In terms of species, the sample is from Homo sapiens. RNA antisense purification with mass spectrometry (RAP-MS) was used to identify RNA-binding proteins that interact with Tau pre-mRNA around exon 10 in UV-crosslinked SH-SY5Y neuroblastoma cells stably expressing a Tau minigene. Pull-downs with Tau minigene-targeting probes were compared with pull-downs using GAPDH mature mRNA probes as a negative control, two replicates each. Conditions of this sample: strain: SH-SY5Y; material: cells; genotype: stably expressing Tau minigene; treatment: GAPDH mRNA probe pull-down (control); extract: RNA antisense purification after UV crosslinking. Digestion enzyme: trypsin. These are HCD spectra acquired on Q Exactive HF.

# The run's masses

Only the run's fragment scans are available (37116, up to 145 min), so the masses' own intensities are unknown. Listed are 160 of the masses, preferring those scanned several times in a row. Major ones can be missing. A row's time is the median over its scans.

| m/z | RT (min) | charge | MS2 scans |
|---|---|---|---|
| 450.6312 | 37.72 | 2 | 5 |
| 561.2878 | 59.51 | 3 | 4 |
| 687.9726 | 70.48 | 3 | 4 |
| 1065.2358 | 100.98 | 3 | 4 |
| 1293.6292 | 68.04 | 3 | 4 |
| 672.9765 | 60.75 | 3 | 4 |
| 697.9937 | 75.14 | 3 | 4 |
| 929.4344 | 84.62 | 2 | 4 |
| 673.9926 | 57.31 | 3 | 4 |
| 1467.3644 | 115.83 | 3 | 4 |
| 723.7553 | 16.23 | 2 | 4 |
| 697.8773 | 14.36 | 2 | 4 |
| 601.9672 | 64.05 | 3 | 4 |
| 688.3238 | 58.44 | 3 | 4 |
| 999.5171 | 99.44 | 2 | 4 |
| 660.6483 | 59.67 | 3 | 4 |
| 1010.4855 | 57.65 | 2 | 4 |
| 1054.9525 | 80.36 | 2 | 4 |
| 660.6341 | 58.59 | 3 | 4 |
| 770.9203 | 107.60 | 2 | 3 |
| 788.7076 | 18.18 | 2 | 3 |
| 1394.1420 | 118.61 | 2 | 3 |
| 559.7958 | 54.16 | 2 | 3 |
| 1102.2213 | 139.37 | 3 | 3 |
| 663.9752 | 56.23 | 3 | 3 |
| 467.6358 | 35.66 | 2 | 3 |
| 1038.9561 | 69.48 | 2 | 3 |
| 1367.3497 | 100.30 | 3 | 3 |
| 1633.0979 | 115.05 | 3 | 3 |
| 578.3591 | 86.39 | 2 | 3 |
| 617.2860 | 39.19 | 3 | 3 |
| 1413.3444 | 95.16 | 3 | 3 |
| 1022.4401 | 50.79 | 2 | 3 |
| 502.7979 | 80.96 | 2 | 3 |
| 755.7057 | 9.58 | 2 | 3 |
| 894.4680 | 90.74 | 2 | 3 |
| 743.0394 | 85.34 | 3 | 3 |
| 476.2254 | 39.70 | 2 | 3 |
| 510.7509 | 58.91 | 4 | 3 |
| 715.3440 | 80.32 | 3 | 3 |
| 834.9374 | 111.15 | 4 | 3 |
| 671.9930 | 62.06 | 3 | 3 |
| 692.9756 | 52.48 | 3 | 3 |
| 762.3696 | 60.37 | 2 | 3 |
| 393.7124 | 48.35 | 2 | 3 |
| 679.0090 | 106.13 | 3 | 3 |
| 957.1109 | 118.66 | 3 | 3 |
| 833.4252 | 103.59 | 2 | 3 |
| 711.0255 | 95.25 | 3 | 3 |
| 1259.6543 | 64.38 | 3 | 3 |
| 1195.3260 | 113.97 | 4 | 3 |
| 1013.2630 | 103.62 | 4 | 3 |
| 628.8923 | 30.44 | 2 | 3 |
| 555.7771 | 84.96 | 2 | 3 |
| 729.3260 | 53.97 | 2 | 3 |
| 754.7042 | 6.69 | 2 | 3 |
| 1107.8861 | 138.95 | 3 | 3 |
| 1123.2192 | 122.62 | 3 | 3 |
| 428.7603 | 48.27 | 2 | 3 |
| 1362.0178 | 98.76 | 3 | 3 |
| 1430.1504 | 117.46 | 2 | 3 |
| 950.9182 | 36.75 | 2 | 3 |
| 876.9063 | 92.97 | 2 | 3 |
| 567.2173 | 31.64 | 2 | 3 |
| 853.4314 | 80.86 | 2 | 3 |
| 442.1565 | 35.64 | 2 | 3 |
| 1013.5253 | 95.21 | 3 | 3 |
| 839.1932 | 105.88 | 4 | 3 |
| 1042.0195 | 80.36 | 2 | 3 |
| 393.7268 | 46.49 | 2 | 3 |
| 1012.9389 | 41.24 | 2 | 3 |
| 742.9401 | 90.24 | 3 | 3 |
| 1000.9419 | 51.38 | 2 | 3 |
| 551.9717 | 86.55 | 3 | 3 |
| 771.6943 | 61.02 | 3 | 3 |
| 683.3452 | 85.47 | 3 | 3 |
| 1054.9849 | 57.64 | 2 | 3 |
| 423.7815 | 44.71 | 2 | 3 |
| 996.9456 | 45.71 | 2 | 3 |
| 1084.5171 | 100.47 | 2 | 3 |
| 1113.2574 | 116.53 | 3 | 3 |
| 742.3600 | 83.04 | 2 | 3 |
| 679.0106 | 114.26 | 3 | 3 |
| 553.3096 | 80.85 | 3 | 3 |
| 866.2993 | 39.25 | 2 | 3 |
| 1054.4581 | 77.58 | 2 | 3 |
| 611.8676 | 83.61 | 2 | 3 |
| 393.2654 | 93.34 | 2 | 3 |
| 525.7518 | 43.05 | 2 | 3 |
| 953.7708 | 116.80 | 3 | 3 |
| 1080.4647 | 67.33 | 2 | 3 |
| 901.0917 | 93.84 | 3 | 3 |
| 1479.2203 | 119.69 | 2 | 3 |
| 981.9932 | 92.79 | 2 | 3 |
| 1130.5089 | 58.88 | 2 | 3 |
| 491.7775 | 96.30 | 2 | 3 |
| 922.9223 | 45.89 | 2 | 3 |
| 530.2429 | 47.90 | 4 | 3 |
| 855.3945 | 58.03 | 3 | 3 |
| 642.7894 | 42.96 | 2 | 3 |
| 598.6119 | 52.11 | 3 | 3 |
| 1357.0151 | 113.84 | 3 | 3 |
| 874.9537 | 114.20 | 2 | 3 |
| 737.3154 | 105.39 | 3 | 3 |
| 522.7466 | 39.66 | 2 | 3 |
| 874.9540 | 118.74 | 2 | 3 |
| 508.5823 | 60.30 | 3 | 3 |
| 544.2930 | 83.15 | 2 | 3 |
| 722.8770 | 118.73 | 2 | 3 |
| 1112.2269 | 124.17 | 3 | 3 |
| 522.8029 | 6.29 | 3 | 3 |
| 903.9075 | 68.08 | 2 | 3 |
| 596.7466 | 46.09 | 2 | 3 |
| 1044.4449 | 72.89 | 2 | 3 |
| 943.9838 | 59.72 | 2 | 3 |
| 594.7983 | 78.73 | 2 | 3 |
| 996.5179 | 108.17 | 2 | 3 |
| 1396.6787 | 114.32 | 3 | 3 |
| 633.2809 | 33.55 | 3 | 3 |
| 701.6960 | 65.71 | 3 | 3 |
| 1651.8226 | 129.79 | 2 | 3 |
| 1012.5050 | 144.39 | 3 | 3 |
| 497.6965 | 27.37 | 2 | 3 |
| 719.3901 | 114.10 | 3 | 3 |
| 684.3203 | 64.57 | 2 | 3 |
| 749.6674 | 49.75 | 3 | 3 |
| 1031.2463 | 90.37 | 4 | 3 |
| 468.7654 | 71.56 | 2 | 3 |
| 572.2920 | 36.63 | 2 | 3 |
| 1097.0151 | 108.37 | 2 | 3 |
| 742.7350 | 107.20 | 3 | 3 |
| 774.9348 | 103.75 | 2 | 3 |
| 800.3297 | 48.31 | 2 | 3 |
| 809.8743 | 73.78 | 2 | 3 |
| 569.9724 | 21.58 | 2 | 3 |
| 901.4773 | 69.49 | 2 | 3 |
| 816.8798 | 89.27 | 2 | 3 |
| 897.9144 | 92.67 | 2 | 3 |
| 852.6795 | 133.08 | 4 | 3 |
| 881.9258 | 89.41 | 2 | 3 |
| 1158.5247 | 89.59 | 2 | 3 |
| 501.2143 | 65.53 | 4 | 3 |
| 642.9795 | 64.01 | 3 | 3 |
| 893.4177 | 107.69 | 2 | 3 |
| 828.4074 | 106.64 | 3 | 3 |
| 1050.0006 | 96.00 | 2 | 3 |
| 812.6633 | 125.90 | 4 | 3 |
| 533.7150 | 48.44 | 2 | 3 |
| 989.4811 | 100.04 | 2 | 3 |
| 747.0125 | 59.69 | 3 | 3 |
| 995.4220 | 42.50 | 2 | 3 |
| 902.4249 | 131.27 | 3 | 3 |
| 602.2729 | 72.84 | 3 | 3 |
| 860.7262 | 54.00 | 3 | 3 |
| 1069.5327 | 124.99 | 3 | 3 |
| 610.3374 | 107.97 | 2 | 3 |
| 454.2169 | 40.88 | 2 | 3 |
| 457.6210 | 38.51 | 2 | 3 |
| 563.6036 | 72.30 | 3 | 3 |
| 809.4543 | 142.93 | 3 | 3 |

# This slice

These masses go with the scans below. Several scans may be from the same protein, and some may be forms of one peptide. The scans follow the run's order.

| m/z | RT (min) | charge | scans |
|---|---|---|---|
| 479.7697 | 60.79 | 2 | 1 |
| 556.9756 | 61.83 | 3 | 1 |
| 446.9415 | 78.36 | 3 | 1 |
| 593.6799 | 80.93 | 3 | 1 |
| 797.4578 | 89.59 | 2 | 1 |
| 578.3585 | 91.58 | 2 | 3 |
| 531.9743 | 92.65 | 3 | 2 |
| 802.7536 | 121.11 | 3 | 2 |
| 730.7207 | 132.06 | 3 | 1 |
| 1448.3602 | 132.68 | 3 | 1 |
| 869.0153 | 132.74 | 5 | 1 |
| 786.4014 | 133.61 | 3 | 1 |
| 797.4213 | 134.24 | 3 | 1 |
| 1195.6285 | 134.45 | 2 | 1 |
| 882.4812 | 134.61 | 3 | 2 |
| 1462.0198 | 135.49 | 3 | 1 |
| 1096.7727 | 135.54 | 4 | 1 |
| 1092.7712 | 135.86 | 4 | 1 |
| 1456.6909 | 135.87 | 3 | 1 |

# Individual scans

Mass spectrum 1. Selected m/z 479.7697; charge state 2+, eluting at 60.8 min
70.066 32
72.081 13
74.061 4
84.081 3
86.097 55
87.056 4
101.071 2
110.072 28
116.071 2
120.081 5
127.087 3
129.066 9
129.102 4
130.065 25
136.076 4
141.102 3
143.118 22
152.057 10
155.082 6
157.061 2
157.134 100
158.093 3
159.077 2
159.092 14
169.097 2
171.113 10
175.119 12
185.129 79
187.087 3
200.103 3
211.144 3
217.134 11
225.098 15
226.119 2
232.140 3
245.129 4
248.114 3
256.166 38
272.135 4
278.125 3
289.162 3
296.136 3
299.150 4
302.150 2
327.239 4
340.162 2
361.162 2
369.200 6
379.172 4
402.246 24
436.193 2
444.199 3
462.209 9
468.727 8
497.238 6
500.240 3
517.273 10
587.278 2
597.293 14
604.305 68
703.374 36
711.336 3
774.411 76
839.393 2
Assigned peaks: {"a2": 157.134, "b2": 185.129, "y7": 774.411, "y5": 604.305, "L/I immonium": 86.097, "b3": 256.166, "y6": 703.374, "y3": 402.246, "int AV-CO": 143.118, "V immonium": 72.081, "y1": 175.119, "int AV": 171.113, "y4": 517.273, "y2-NH3": 272.135, "N immonium": 87.056, "y2": 289.162, "y1-NH3": 158.093, "y5-NH3": 587.278}
Suggested sequence: ALAVSDLNR
Posterior probability: 0.99
Protein: Pyruvate carboxylase, mitochondrial (PC, P11498)

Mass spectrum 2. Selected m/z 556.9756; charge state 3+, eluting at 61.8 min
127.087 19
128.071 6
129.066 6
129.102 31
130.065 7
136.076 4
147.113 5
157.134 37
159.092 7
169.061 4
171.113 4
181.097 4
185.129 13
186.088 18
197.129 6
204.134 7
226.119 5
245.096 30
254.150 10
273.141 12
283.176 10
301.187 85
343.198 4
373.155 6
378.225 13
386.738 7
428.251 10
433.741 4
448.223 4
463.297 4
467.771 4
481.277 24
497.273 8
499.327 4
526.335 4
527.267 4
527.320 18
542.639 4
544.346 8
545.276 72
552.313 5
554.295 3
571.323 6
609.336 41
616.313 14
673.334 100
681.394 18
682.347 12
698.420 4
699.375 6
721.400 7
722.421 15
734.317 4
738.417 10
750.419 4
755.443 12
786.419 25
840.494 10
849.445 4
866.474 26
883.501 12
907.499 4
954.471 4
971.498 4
Assigned peaks: {"y7": 673.334, "y3": 301.187, "y5": 545.276, "y7-CH4SO": 609.336, "a2": 157.134, "y1-H2O": 129.102, "int PM(ox)": 245.096, "b8-NH3": 866.474, "y8": 786.419, "y5-CH4SO": 481.277, "b6-NH3": 681.394, "int GQ": 186.088, "b5": 527.320, "y8-CH4SO": 722.421, "y6": 616.313, "b7^2+": 378.225, "b2": 185.129, "y5^2+": 273.141, "b8": 883.501, "b7": 755.443, "b4": 428.251, "y3-H2O": 283.176, "b7-NH3": 738.417, "y2": 204.134, "int GAPM(ox)": 373.155, "int GA": 129.066, "int GAP": 226.119, "y1": 147.113, "y6-CH4SO": 552.313, "b8-NH3^2+": 433.741, "y4": 448.223, "y10": 971.498, "b6": 698.420, "int IG": 171.113, "int KDV": 343.198, "a5": 499.327, "y10-CH4SO": 907.499, "y10-NH3": 954.471}
Suggested sequence: ALKDVK(carb)GQIGAPM(ox)PGK
Posterior probability: 0.90
Protein: Pyruvate carboxylase, mitochondrial (PC, P11498)

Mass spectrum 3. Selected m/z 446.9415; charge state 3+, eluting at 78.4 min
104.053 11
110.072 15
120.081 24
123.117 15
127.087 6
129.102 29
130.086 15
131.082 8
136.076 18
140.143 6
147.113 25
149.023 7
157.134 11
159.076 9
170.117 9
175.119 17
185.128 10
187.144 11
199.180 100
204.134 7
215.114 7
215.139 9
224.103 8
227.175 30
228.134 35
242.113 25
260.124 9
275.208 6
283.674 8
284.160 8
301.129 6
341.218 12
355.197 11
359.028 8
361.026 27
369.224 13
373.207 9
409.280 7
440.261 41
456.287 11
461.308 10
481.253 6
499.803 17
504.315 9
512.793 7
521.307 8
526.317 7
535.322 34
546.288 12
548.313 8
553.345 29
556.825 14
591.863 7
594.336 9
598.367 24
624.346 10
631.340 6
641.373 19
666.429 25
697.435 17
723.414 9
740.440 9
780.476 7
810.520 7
Assigned peaks: none made
Suggested sequence: unidentified

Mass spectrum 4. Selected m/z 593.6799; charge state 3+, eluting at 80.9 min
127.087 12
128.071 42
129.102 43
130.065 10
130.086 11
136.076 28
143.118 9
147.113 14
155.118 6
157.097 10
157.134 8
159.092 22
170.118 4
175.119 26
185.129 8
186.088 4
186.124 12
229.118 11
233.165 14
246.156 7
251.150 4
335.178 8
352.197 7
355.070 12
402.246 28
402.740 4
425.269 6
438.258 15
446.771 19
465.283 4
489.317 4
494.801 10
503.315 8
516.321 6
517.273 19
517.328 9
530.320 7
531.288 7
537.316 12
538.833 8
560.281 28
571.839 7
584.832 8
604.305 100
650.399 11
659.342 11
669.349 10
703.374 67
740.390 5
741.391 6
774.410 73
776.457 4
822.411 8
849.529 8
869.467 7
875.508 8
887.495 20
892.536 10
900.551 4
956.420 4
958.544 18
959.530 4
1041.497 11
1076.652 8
Against scan 1, this peptide measures about 820.49 Da heavier. Recurring here: scan 1's y1, y3, y4, y5, y6 and y7. Shifted by that mass: that scan's b3 to 1076.652 (b10 here).
Assigned peaks: {"y5": 604.305, "y7": 774.410, "y6": 703.374, "y3": 402.246, "y1": 175.119, "y8": 887.495, "y4": 517.273, "b8^2+": 446.771, "b8-NH3^2+": 438.258, "b2": 186.124, "b5": 537.316, "b6": 650.399, "int DL": 229.118, "b8": 892.536, "b9-NH3^2+": 494.801, "b10^2+": 538.833, "int AL-CO": 157.134, "b9^2+": 503.315, "b10": 1076.652, "b8-NH3": 875.508, "int AL": 185.129, "int TLH": 352.197, "b10-NH3^2+": 530.320, "int TLHI": 465.283, "int LH": 251.150, "b7-NH3^2+": 402.740}
Suggested sequence: GKTLHIK(carb)ALAVSDLNR
Posterior probability: 0.90
Protein: Pyruvate carboxylase, mitochondrial (PC, P11498)

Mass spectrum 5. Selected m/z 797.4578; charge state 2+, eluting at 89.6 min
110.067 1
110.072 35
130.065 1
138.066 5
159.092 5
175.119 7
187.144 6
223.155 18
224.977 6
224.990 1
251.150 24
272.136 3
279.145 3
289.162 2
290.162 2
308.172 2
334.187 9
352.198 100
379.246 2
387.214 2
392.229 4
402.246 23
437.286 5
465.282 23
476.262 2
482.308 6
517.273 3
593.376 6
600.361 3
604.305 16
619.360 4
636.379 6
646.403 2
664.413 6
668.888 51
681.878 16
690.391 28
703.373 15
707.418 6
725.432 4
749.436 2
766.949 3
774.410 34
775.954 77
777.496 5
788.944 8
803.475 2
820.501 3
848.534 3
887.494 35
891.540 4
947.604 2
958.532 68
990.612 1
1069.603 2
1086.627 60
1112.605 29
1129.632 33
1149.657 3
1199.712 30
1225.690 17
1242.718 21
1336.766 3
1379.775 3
Relative to scan 4, the neutral mass is about 185.12 Da lighter. The peaks in common include scan 4's y1, y3, y4, y5, y6, y7 and y8. Shifted by that mass: scan 4's b5 to 352.198 (b3 here), b6 to 465.282 (b4 here), b8 to 707.418 (b6 here), b10 to 891.540 (b8 here).
Assigned peaks: {"b3": 352.198, "y9": 958.532, "y8": 887.494, "H immonium": 110.072, "y7": 774.410, "y10": 1129.632, "y10-NH3": 1112.605, "y12^2+": 690.391, "int LH": 251.150, "y3": 402.246, "b4": 465.282, "y11": 1242.718, "int LH-CO": 223.155, "y11-NH3": 1225.690, "y12-NH3^2+": 681.878, "y5": 604.305, "y6": 703.373, "b3-H2O": 334.187, "parent-NH3^2+": 788.944, "y1": 175.119, "a2": 187.144, "b5": 636.379, "b6": 707.418, "a4": 437.286, "b5-NH3": 619.360, "b8": 891.540, "y4": 517.273, "b7": 820.501, "y2-NH3": 272.136, "y12": 1379.775, "b7-NH3": 803.475, "y2": 289.162, "b9": 990.612}
Suggested sequence: TLHIK(carb)ALAVSDLNR
Posterior probability: 0.90
Protein: Pyruvate carboxylase, mitochondrial (PC, P11498)

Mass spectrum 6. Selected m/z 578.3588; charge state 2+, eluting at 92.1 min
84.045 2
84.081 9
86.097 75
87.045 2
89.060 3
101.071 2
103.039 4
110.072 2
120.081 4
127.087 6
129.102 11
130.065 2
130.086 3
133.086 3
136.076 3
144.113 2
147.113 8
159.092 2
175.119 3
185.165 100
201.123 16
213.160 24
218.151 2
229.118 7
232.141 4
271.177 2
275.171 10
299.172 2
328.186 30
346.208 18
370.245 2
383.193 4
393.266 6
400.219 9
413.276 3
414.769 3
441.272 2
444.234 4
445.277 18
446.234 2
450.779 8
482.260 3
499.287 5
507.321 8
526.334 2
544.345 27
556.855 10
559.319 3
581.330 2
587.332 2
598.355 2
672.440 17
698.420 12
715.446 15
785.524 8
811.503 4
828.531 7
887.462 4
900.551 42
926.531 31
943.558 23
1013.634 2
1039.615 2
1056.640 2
Assigned peaks: {"a2": 185.165, "L/I immonium": 86.097, "y9-NH3": 926.531, "b3": 328.186, "y6": 544.345, "b2": 213.160, "y9": 943.558, "y5": 445.277, "y4": 346.208, "y2-NH3": 201.123, "y7": 715.446, "y7-NH3": 698.420, "y1-H2O": 129.102, "y3": 275.171, "K-NH3 immonium": 84.081, "int DIK(carb)": 400.219, "y1": 147.113, "int ID": 229.118, "y8": 828.531, "int DIK(carb)V": 499.287, "y8-NH3": 811.503, "y1-NH3": 130.086, "a4": 413.276, "y8^2+": 414.769, "y10-NH3": 1039.615, "int K(carb)VV": 370.245, "y2": 218.151, "int K(carb)V": 271.177, "int VAGA": 299.172, "b4": 441.272, "y10": 1056.640}
Suggested sequence: VIDIK(carb)VVAGAK
Posterior probability: 0.90
Protein: Pyruvate carboxylase, mitochondrial (PC, P11498)

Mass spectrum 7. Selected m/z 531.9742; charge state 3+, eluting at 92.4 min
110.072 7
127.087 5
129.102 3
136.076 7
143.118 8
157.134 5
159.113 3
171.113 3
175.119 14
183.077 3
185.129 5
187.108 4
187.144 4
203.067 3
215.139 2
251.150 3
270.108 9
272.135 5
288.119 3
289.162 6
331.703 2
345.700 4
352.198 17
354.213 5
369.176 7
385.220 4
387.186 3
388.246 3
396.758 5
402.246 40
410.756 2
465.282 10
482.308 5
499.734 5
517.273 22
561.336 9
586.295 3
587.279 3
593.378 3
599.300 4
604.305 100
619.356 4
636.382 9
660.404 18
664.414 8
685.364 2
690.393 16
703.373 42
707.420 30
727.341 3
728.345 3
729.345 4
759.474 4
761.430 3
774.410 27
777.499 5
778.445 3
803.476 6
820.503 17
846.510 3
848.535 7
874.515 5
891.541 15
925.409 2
Same neutral mass as scan 5, at another charge, but 3 min later. The peaks in common include scan 5's y1, y2, y3, y4, y5, y6, y7 and y12^2+.
Assigned peaks: {"y5": 604.305, "y6": 703.373, "y3": 402.246, "b6": 707.420, "y7": 774.410, "y4": 517.273, "b7": 820.503, "b3": 352.198, "y12^2+": 690.393, "b8": 891.541, "y1": 175.119, "b4": 465.282, "b5": 636.382, "int AV-CO": 143.118, "H immonium": 110.072, "b7-NH3": 803.476, "y2": 289.162, "b6^2+": 354.213, "b8-NH3": 874.515, "y2-NH3": 272.135, "int AL-CO": 157.134, "int AL": 185.129, "b6-NH3^2+": 345.700, "a2": 187.144, "b5-NH3": 619.356, "y3-NH3": 385.220, "int VS": 187.108, "y5-NH3": 587.279, "int LH": 251.150, "int AV": 171.113, "int SD": 203.067, "y5-H2O": 586.295, "int VS-CO": 159.113, "b7^2+": 410.756, "b2": 215.139, "y6-H2O": 685.364}
Suggested sequence: TLHIK(carb)ALAVSDLNR
Posterior probability: 0.90
Protein: Pyruvate carboxylase, mitochondrial (PC, P11498)

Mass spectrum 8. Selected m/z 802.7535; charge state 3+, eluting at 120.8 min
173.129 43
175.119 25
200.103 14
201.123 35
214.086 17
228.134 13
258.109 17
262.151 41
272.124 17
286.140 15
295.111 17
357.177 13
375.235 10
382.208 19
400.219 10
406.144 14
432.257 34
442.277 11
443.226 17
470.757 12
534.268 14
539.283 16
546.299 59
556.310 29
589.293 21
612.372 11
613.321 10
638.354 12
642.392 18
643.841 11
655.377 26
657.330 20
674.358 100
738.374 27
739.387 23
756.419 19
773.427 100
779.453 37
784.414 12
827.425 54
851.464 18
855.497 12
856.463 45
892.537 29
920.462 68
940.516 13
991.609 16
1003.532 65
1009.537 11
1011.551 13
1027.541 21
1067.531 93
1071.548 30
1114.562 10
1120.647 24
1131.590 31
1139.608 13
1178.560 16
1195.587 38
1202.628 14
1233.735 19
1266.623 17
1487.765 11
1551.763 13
Assigned peaks: {"y6": 674.358, "y7": 773.427, "y9": 1067.531, "y8": 920.462, "y9-CH4SO": 1003.532, "y5": 546.299, "y8-CH4SO": 856.463, "a2": 173.129, "y2": 262.151, "y10": 1195.587, "b2": 201.123, "y4": 432.257, "y10-CH4SO": 1131.590, "int PSSK(carb)I": 556.310, "int PSSK(carb)IV": 655.377, "y1": 175.119, "y10-H2O^2+": 589.293, "b10": 1027.541, "y6-NH3": 657.330, "b7": 756.419, "int PSS": 272.124, "y11": 1266.623, "int PSSK(carb)": 443.226, "int FM(ox)": 295.111, "y10-NH3": 1178.560, "int TPS": 286.140, "int AQ": 200.103, "y11-CH4SO": 1202.628, "y9^2+": 534.268, "int GDLA": 357.177, "y14": 1551.763, "int VQ": 228.134, "b8": 855.497, "y14-CH4SO": 1487.765, "b10-H2O": 1009.537, "y3": 375.235}
Suggested sequence: VTPSSK(carb)IVGDLAQFM(ox)VQNGLSR
Posterior probability: 0.90
Protein: Pyruvate carboxylase, mitochondrial (PC, P11498)

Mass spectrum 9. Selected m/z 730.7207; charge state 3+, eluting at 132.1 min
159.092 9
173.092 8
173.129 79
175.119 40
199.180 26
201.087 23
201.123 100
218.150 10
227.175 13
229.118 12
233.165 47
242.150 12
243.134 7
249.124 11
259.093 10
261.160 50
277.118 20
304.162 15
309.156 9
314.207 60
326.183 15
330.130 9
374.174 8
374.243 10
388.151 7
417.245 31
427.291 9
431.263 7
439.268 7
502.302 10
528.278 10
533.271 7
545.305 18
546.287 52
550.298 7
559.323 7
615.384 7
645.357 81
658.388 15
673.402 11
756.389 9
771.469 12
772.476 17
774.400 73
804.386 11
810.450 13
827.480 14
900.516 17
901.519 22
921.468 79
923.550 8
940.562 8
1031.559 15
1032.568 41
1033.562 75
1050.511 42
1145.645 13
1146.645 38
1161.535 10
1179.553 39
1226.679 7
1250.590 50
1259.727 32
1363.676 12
Assigned peaks: {"int EV-CO": 201.123, "y5": 645.357, "y7": 921.468, "y6": 774.400, "y4": 546.287, "b2": 261.160, "y10": 1250.590, "a2": 233.165, "y8": 1050.511, "y1": 175.119, "y9": 1179.553, "y3": 417.245, "int AE": 201.087, "int EF": 277.118, "int GPK(carb)": 326.183, "y2": 304.162, "b7": 827.480, "b7-NH3": 810.450, "y11": 1363.676, "int EV": 229.118, "int LQ": 242.150, "int EF-CO": 249.124, "b4": 502.302, "b3": 374.243, "y9-H2O": 1161.535, "y4-H2O": 528.278, "int EE": 259.093, "int AEE": 330.130, "y6-H2O": 756.389, "b8": 940.562, "int AE-CO": 173.092, "int EL": 243.134, "int GPK(carb)I": 439.268, "b5": 559.323}
Suggested sequence: LFLQGPK(carb)IAEEFEVELER
Posterior probability: 0.90
Protein: Pyruvate carboxylase, mitochondrial (PC, P11498)

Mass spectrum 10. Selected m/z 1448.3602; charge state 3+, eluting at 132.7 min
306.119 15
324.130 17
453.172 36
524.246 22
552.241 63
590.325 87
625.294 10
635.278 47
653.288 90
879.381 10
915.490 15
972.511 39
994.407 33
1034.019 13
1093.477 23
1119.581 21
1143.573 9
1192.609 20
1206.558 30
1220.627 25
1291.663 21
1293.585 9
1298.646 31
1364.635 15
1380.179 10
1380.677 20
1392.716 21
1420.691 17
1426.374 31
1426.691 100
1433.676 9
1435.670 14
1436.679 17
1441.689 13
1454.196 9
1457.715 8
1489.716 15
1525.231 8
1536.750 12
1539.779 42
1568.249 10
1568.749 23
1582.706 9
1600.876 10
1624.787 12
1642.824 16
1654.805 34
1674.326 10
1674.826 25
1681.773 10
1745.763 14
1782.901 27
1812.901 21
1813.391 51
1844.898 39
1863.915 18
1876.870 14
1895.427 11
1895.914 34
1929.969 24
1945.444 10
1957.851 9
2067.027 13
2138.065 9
Assigned peaks: {"b6": 653.288, "y5": 590.325, "b5": 552.241, "b6-H2O": 635.278, "y14": 1539.779, "y9": 972.511, "y33^2+": 1844.898, "b4": 453.172, "y15": 1654.805, "b9": 994.407, "y23^2+": 1298.646, "b11": 1206.558, "y16": 1782.901, "y11": 1220.627, "y30^2+ iso1": 1674.826, "y17": 1929.969, "b10": 1093.477, "y28^2+ iso1": 1568.749, "a5": 524.246, "y10": 1119.581, "y12": 1291.663, "y13": 1392.716, "y21^2+": 1192.609, "y24^2+ iso1": 1380.677, "b14 iso1": 1436.679, "b3": 324.130, "b3-H2O": 306.119, "y8": 915.490, "b13": 1364.635, "b14": 1435.670, "b16": 1745.763, "parent-H2O^3+": 1441.689, "y18^2+": 1034.019, "y18": 2067.027, "y29^2+": 1624.787, "b8": 879.381, "y30^2+": 1674.326, "y28^2+": 1568.249, "b16-CH4SO": 1681.773, "y24^2+": 1380.179, "a6": 625.294, "b12": 1293.585, "y19": 2138.065, "b18": 1957.851, "b15": 1582.706}
Suggested sequence: HGEEVTPEDVLSAAM(ox)YPDVFAHFKDFTATFGPLDSLNTR with an M+2 precursor
Posterior probability: 0.99
Protein: Pyruvate carboxylase, mitochondrial (PC, P11498)

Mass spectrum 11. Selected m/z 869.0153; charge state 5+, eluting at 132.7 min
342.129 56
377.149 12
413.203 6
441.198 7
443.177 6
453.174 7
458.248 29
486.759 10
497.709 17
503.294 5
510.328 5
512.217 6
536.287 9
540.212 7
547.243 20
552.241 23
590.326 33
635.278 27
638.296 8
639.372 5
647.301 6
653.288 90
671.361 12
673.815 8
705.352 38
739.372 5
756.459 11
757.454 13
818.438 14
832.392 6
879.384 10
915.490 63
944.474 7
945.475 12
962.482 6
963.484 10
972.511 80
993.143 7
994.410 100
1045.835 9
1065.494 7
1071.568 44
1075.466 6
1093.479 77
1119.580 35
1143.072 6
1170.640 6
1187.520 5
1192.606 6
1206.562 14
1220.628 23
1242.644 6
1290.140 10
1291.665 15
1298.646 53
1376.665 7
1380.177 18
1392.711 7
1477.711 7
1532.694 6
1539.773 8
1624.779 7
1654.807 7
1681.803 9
Assigned peaks: {"b9": 994.410, "b6": 653.288, "y9": 972.511, "b10": 1093.479, "y8": 915.490, "int PED": 342.129, "y23^2+": 1298.646, "y6": 705.352, "y10": 1119.580, "y5": 590.326, "y8^2+": 458.248, "b6-H2O": 635.278, "y11": 1220.628, "b5": 552.241, "b10^2+": 547.243, "y24^2+": 1380.177, "b9^2+": 497.709, "y12": 1291.665, "b11": 1206.562, "y7": 818.438, "int SAAM(ox)": 377.149, "b8": 879.384, "y23-NH3^2+": 1290.140, "y9^2+": 486.759, "y28^3+": 1045.835, "b13-H2O^2+": 673.815, "b12-H2O^2+": 638.296, "y14": 1539.773, "y13": 1392.711, "y15": 1654.807, "int PEDV": 441.198, "y29^2+": 1624.779, "y26^3+": 993.143, "b4": 453.174, "int PLDS": 413.203, "b10-H2O": 1075.466, "y20^2+": 1143.072, "b12^2+": 647.301, "int TPED": 443.177, "y21^2+": 1192.606, "y4": 503.294}
Suggested sequence: HGEEVTPEDVLSAAM(ox)YPDVFAHFKDFTATFGPLDSLNTR
Posterior probability: 0.99
Protein: Pyruvate carboxylase, mitochondrial (PC, P11498)

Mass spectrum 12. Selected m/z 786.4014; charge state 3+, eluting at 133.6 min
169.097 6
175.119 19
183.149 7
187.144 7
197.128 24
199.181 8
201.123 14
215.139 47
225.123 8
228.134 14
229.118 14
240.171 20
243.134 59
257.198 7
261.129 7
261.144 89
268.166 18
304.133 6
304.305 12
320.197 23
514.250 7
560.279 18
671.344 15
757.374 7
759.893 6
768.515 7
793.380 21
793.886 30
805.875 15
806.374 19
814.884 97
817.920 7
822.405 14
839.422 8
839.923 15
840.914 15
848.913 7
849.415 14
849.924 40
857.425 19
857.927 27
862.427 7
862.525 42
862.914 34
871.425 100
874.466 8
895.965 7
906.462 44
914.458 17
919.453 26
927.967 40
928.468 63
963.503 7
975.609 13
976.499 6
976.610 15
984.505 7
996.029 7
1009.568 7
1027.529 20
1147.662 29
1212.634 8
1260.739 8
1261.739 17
Assigned peaks: {"b15^2+": 871.425, "b14^2+": 814.884, "y2": 261.144, "b16^2+ iso1": 928.468, "y2-H2O": 243.134, "b16^2+": 927.967, "b15-NH3^2+": 862.914, "b16-NH3^2+": 919.453, "b14-NH3^2+": 806.374, "b11^2+": 671.344, "b14-H2O^2+": 805.875, "b10": 1212.634, "b17^2+": 984.505, "b13^2+": 757.374, "b15-H2O^2+": 862.427}
Suggested sequence: KVHVTK(carb)DM(ox)TLEGDDLILEIE
Posterior probability: 0.20
Not ruled out: K(carb)VHVTKDM(ox)TLEGDDLILEIE 0.15
Too few site-determining ions to place the modification firmly.
Protein: Pyruvate carboxylase, mitochondrial (PC, P11498), if the peptide is right

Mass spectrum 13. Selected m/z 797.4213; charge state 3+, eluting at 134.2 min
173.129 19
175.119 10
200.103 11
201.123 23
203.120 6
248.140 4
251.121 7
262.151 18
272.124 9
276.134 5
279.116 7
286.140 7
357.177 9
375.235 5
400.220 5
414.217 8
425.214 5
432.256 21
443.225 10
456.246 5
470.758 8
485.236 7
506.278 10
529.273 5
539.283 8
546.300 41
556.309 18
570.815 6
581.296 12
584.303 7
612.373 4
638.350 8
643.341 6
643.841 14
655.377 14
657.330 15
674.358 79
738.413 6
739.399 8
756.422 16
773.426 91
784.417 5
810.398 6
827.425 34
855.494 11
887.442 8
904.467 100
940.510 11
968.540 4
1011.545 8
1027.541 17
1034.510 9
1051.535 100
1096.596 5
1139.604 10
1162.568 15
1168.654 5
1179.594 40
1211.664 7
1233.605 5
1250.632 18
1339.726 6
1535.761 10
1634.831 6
Relative to scan 8, this peptide measures about 16.00 Da lighter. Recurring here: scan 8's b10, y1, y2, y3, y4, y5, y6 and y7. Shifted by that mass: scan 8's y8 to 904.467, y9 to 1051.535, y10 to 1179.594, y11 to 1250.632, y14 to 1535.761.
Assigned peaks: {"y9": 1051.535, "y8": 904.467, "y7": 773.426, "y6": 674.358, "y5": 546.300, "y10": 1179.594, "b2": 201.123, "y4": 432.256, "a2": 173.129, "y11": 1250.632, "y2": 262.151, "int PSSK(carb)I": 556.309, "b10": 1027.541, "b7": 756.422, "y6-NH3": 657.330, "y10-NH3": 1162.568, "int PSSK(carb)IV": 655.377, "y10-H2O^2+": 581.296, "b8": 855.494, "int AQ": 200.103, "y14": 1535.761, "int PSSK(carb)": 443.225, "y1": 175.119, "int PSS": 272.124, "y9-NH3": 1034.510, "int GDLA": 357.177, "y8-NH3": 887.442, "b7-NH3": 739.399, "int TPS": 286.140, "int FM-CO": 251.121, "b12": 1211.664, "int FM": 279.116, "y15": 1634.831, "b7-H2O": 738.413, "b13": 1339.726, "b11^2+": 570.815, "b6": 643.341, "y3": 375.235, "y11-NH3": 1233.605, "y5-NH3": 529.273, "int QF": 276.134, "int QF-CO": 248.140}
Suggested sequence: VTPSSK(carb)IVGDLAQFMVQNGLSR
Posterior probability: 0.85
Protein: Pyruvate carboxylase, mitochondrial (PC, P11498)

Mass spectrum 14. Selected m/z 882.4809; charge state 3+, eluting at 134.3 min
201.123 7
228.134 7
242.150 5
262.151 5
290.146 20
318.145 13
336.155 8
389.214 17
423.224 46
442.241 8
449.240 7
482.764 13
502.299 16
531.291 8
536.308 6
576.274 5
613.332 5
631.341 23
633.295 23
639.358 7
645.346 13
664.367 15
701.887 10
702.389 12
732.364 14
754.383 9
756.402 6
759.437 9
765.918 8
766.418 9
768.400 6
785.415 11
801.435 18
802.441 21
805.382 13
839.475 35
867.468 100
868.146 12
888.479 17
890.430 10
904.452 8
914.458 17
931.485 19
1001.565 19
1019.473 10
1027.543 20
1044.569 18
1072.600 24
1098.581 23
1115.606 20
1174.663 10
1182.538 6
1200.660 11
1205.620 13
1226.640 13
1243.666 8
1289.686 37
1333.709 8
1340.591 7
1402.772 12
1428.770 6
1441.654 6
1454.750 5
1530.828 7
Assigned peaks: {"b9": 867.468, "int PPLD": 423.224, "b13": 1289.686, "a9": 839.475, "y9-NH3": 1098.581, "y5": 631.341, "y6": 802.441, "y9": 1115.606, "y8-NH3": 1027.543, "y2": 290.146, "y7": 931.485, "y8": 1044.569, "b16^2+": 801.435, "y7-NH3": 914.458, "y3": 389.214, "y4": 502.299, "int PPLDLQ": 664.367, "b13^2+": 645.346, "b10^2+": 482.764, "y10-NH3": 1226.640, "b14": 1402.772, "b14^2+ iso1": 702.389, "y6-NH3": 785.415, "b12": 1174.663, "b14^2+": 701.887, "b8": 754.383, "b15^2+ iso1": 766.418, "y10": 1243.666, "b15^2+": 765.918, "b11^2+": 531.291, "b4": 442.241, "a2": 201.123, "b15": 1530.828, "int PPLDL": 536.308, "int LQ": 242.150, "y12-NH3": 1454.750, "y5-H2O": 613.332}
Suggested sequence: VEGRPGASLPPLDLQALEK(carb)ELVDR
Posterior probability: 0.90
Protein: Pyruvate carboxylase, mitochondrial (PC, P11498)

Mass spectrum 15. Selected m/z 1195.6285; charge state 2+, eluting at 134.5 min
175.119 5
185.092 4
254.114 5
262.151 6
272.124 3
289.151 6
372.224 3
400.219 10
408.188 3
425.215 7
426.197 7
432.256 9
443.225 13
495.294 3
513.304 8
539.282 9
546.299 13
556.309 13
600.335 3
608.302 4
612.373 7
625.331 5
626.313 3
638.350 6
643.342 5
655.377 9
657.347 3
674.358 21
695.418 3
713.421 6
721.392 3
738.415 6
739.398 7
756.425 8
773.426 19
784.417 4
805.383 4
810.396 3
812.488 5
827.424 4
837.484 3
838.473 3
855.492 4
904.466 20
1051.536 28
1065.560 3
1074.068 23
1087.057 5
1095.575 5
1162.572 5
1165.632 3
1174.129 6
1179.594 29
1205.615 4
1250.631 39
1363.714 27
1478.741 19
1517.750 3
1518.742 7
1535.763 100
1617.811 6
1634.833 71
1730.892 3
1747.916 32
Same neutral mass as scan 13, at another charge and at about the same time. Shared peaks include scan 13's y6, y7, y8, y9, y10, y11, y14 and y15.
Assigned peaks: {"y14": 1535.763, "y15": 1634.833, "y11": 1250.631, "y16": 1747.916, "y10": 1179.594, "y9": 1051.536, "y12": 1363.714, "y6": 674.358, "y8": 904.466, "y13": 1478.741, "y7": 773.426, "int PSSK(carb)I": 556.309, "int PSSK(carb)": 443.225, "y5": 546.299, "y4": 432.256, "int PSSK(carb)IV": 655.377, "b7": 756.425, "b7-NH3": 739.398, "y14-NH3": 1518.742, "y2": 262.151, "b7-H2O": 738.415, "b6": 643.342, "y10-NH3": 1162.572, "b6-H2O": 625.331, "y1": 175.119, "y20-NH3^2+": 1087.057, "int PSS-H2O": 254.114, "y20^2+": 1095.575, "int PS": 185.092, "b8": 855.492, "b6-NH3": 626.313, "b8-H2O": 837.484, "int PSS": 272.124, "y14-H2O": 1517.750, "b8-NH3": 838.473, "y16-NH3": 1730.892, "int SK(carb)I": 372.224}
Suggested sequence: VTPSSK(carb)IVGDLAQFMVQNGLSR
Posterior probability: 0.80
Not ruled out: (carb)-VTPSSKIVGDLAQFMVQNGLSR 0.10
Too few site-determining ions to place the modification firmly.
Protein: Pyruvate carboxylase, mitochondrial (PC, P11498)

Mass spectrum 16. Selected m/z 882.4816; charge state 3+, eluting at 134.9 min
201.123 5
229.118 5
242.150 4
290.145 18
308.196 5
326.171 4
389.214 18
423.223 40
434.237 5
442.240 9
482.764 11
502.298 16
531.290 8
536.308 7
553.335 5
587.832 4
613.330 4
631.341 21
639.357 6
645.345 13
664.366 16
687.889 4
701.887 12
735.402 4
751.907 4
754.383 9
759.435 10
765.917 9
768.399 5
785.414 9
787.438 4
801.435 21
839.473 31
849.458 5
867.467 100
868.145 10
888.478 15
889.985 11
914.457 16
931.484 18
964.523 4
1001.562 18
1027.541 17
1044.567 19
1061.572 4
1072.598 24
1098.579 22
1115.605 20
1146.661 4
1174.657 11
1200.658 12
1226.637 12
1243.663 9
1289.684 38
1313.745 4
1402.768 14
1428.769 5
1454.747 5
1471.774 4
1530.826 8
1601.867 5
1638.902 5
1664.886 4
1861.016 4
Same precursor as scan 14. The peaks in common include scan 14's y2, y3, y4, y5, y7, y8, y9 and y10.
Assigned peaks: {"b9": 867.467, "int PPLD": 423.223, "b13": 1289.684, "a9": 839.473, "y9-NH3": 1098.579, "b16^2+": 801.435, "y5": 631.341, "y9": 1115.605, "y8": 1044.567, "y7": 931.484, "y2": 290.145, "y3": 389.214, "y8-NH3": 1027.541, "y4": 502.298, "y7-NH3": 914.457, "int PPLDLQ": 664.366, "b14": 1402.768, "b13^2+": 645.345, "y10-NH3": 1226.637, "b14^2+": 701.887, "b10^2+": 482.764, "b12": 1174.657, "y15^2+": 889.985, "y6-NH3": 785.414, "b4": 442.240, "b15^2+": 765.917, "b8": 754.383, "y10": 1243.663, "b11^2+": 531.290, "b15": 1530.826, "int PPLDL": 536.308, "b9^2+": 434.237, "b16": 1601.867, "b2": 229.118, "int LPP": 308.196, "b9-H2O": 849.458, "y12-NH3": 1454.747, "a2": 201.123, "y5-H2O": 613.330, "a12": 1146.661, "b10": 964.523, "b11": 1061.572, "y14-NH3": 1664.886, "y21^3+": 787.438, "int LQ": 242.150, "b12^2+": 587.832, "y12": 1471.774, "int PLD": 326.171}
Suggested sequence: VEGRPGASLPPLDLQALEK(carb)ELVDR
Posterior probability: 0.90
Protein: Pyruvate carboxylase, mitochondrial (PC, P11498)

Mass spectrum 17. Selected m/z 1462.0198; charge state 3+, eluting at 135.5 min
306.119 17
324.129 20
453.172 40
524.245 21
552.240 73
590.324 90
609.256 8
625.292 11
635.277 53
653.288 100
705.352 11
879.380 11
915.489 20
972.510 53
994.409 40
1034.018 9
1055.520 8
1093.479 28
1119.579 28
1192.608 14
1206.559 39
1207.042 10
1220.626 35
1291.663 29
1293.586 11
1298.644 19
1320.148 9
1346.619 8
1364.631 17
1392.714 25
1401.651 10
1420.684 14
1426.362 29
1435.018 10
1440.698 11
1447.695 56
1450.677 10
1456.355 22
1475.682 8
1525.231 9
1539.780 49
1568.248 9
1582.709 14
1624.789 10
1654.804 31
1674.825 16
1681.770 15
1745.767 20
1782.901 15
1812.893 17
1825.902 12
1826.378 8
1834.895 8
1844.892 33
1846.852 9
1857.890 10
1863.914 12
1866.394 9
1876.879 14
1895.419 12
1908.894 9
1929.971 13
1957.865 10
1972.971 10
Assigned peaks: {"b6": 653.288, "y5": 590.324, "b5": 552.240, "y9": 972.510, "b6-H2O": 635.277, "y14": 1539.780, "b4": 453.172, "b9": 994.409, "b11": 1206.559, "y11": 1220.626, "y15": 1654.804, "y12": 1291.663, "b10": 1093.479, "y10": 1119.579, "y13": 1392.714, "parent-NH3^3+": 1456.355, "a5": 524.245, "b16": 1745.767, "b3": 324.129, "y8": 915.489, "b13": 1364.631, "b3-H2O": 306.119, "b16-CH4SO": 1681.770, "b15": 1582.709, "y16": 1825.902, "b8": 879.380, "b12": 1293.586, "a6": 625.292, "y6": 705.352, "y17": 1972.971, "y23^2+": 1320.148, "y33^2+": 1866.394, "b13-H2O": 1346.619, "y18^2+": 1055.520}
Suggested sequence: HGEEVTPEDVLSAAM(ox)YPDVFAHFK(carb)DFTATFGPLDSLNTR
Posterior probability: 0.35
Protein: Pyruvate carboxylase, mitochondrial (PC, P11498), if the peptide is right

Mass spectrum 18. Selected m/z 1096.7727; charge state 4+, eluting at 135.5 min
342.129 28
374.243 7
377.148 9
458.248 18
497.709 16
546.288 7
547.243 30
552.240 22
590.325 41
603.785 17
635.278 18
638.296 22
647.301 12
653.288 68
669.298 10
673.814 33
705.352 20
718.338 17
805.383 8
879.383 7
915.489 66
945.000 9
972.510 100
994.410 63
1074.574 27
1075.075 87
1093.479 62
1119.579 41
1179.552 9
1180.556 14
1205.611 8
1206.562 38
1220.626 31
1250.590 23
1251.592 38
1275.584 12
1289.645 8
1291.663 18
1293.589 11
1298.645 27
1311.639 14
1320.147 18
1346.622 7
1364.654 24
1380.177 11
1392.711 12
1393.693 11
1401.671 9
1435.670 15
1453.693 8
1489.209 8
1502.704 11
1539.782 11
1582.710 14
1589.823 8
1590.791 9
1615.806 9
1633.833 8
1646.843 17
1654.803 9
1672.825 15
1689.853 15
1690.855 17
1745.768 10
Against scan 11, this peptide measures about 43.02 Da heavier. Recurring here: that scan's y8^2+, y9, y10, y11, y12, y13, y14 and y15. Shifted by that mass, divided by the ion's charge: scan 11's y23^2+ to 1320.147, y24^2+ to 1401.671.
Assigned peaks: {"y9": 972.510, "b6": 653.288, "y8": 915.489, "b9": 994.410, "b10": 1093.479, "y10": 1119.579, "y5": 590.325, "b11": 1206.562, "b13-H2O^2+": 673.814, "y11": 1220.626, "b10^2+": 547.243, "int PED": 342.129, "b5": 552.240, "b12-H2O^2+": 638.296, "y6": 705.352, "y23^2+": 1320.147, "y12": 1291.663, "b6-H2O": 635.278, "y8^2+": 458.248, "b14^2+": 718.338, "b11^2+": 603.785, "b9^2+": 497.709, "b14": 1435.670, "b15": 1582.710, "y23-NH3^2+": 1311.639, "b12-H2O": 1275.584, "b12^2+": 647.301, "y13": 1392.711, "b12": 1293.589, "y14": 1539.782, "b16": 1745.768, "y24^2+": 1401.671, "int SAAM(ox)": 377.148, "y15": 1654.803, "b13-H2O": 1346.622, "b8": 879.383}
Suggested sequence: HGEEVTPEDVLSAAM(ox)YPDVFAHFK(carb)DFTATFGPLDSLNTR
Posterior probability: 0.85
Protein: Pyruvate carboxylase, mitochondrial (PC, P11498)

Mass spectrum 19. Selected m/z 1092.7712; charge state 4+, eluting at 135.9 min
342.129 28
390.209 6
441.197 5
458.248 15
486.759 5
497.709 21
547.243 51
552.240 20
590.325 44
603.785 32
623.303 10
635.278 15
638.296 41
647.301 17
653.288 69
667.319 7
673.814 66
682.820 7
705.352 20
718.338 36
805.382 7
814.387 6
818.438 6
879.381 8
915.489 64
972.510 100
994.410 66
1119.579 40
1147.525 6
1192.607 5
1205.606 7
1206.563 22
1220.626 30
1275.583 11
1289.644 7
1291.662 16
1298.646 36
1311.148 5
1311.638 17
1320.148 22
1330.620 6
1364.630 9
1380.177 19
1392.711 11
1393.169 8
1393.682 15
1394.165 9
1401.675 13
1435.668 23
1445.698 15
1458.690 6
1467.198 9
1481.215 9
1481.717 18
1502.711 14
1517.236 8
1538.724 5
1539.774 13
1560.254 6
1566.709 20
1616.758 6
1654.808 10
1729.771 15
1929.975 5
Assigned peaks: none made
Suggested sequence: unknown

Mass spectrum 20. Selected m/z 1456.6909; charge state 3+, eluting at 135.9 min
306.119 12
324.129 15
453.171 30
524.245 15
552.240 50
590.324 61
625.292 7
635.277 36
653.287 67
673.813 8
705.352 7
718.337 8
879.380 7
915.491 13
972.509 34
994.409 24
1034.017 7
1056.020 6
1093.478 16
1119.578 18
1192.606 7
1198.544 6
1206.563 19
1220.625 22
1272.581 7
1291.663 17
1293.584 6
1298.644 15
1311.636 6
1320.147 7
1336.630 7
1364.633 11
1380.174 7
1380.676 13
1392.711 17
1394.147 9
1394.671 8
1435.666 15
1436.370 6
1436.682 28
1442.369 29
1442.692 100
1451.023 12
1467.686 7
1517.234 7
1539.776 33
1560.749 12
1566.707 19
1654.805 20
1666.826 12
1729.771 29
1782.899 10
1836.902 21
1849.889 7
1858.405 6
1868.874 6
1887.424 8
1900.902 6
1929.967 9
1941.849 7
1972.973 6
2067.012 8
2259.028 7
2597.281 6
Assigned peaks: none made
Suggested sequence: no confident match

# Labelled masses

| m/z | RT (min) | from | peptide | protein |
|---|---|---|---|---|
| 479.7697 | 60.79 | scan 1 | ALAVSDLNR | PC |
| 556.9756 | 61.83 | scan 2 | ALKDVK(carb)GQIGAPM(ox)PGK | PC |
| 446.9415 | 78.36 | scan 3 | unknown | - |
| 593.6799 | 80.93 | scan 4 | GKTLHIK(carb)ALAVSDLNR | PC |
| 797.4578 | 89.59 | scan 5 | TLHIK(carb)ALAVSDLNR | PC |
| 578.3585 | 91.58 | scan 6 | VIDIK(carb)VVAGAK | PC |
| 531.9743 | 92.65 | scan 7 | TLHIK(carb)ALAVSDLNR | PC |
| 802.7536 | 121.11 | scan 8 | VTPSSK(carb)IVGDLAQFM(ox)VQNGLSR | PC |
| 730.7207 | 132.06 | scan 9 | LFLQGPK(carb)IAEEFEVELER | PC |
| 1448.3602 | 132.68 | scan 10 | HGEEVTPEDVLSAAM(ox)YPDVFAHFKDFTATFGPLDSLNTR with an M+2 precursor | PC |
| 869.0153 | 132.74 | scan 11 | HGEEVTPEDVLSAAM(ox)YPDVFAHFKDFTATFGPLDSLNTR | PC |
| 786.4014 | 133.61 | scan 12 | KVHVTK(carb)DM(ox)TLEGDDLILEIE (only a guess) | PC, if the peptide is right |
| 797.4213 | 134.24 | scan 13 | VTPSSK(carb)IVGDLAQFMVQNGLSR | PC |
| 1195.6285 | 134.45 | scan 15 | VTPSSK(carb)IVGDLAQFMVQNGLSR (site uncertain) | PC |
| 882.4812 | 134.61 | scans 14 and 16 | VEGRPGASLPPLDLQALEK(carb)ELVDR | PC |
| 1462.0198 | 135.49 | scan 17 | HGEEVTPEDVLSAAM(ox)YPDVFAHFK(carb)DFTATFGPLDSLNTR (only a guess) | PC, if the peptide is right |
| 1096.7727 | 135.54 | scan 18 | HGEEVTPEDVLSAAM(ox)YPDVFAHFK(carb)DFTATFGPLDSLNTR | PC |
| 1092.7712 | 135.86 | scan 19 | unknown | - |
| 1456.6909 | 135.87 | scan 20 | unknown | - |

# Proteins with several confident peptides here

- Scans 1, 2, 4, 5, 6, 7, 8, 9, 10, 11, 13, 14, 15, 16 and 18: 9 peptides of Pyruvate carboxylase, mitochondrial (PC, P11498). These scans cover residues 907-928, 974-1070 and 1104-1130 of its 1178 residues. Scans 12 and 17 may belong here too.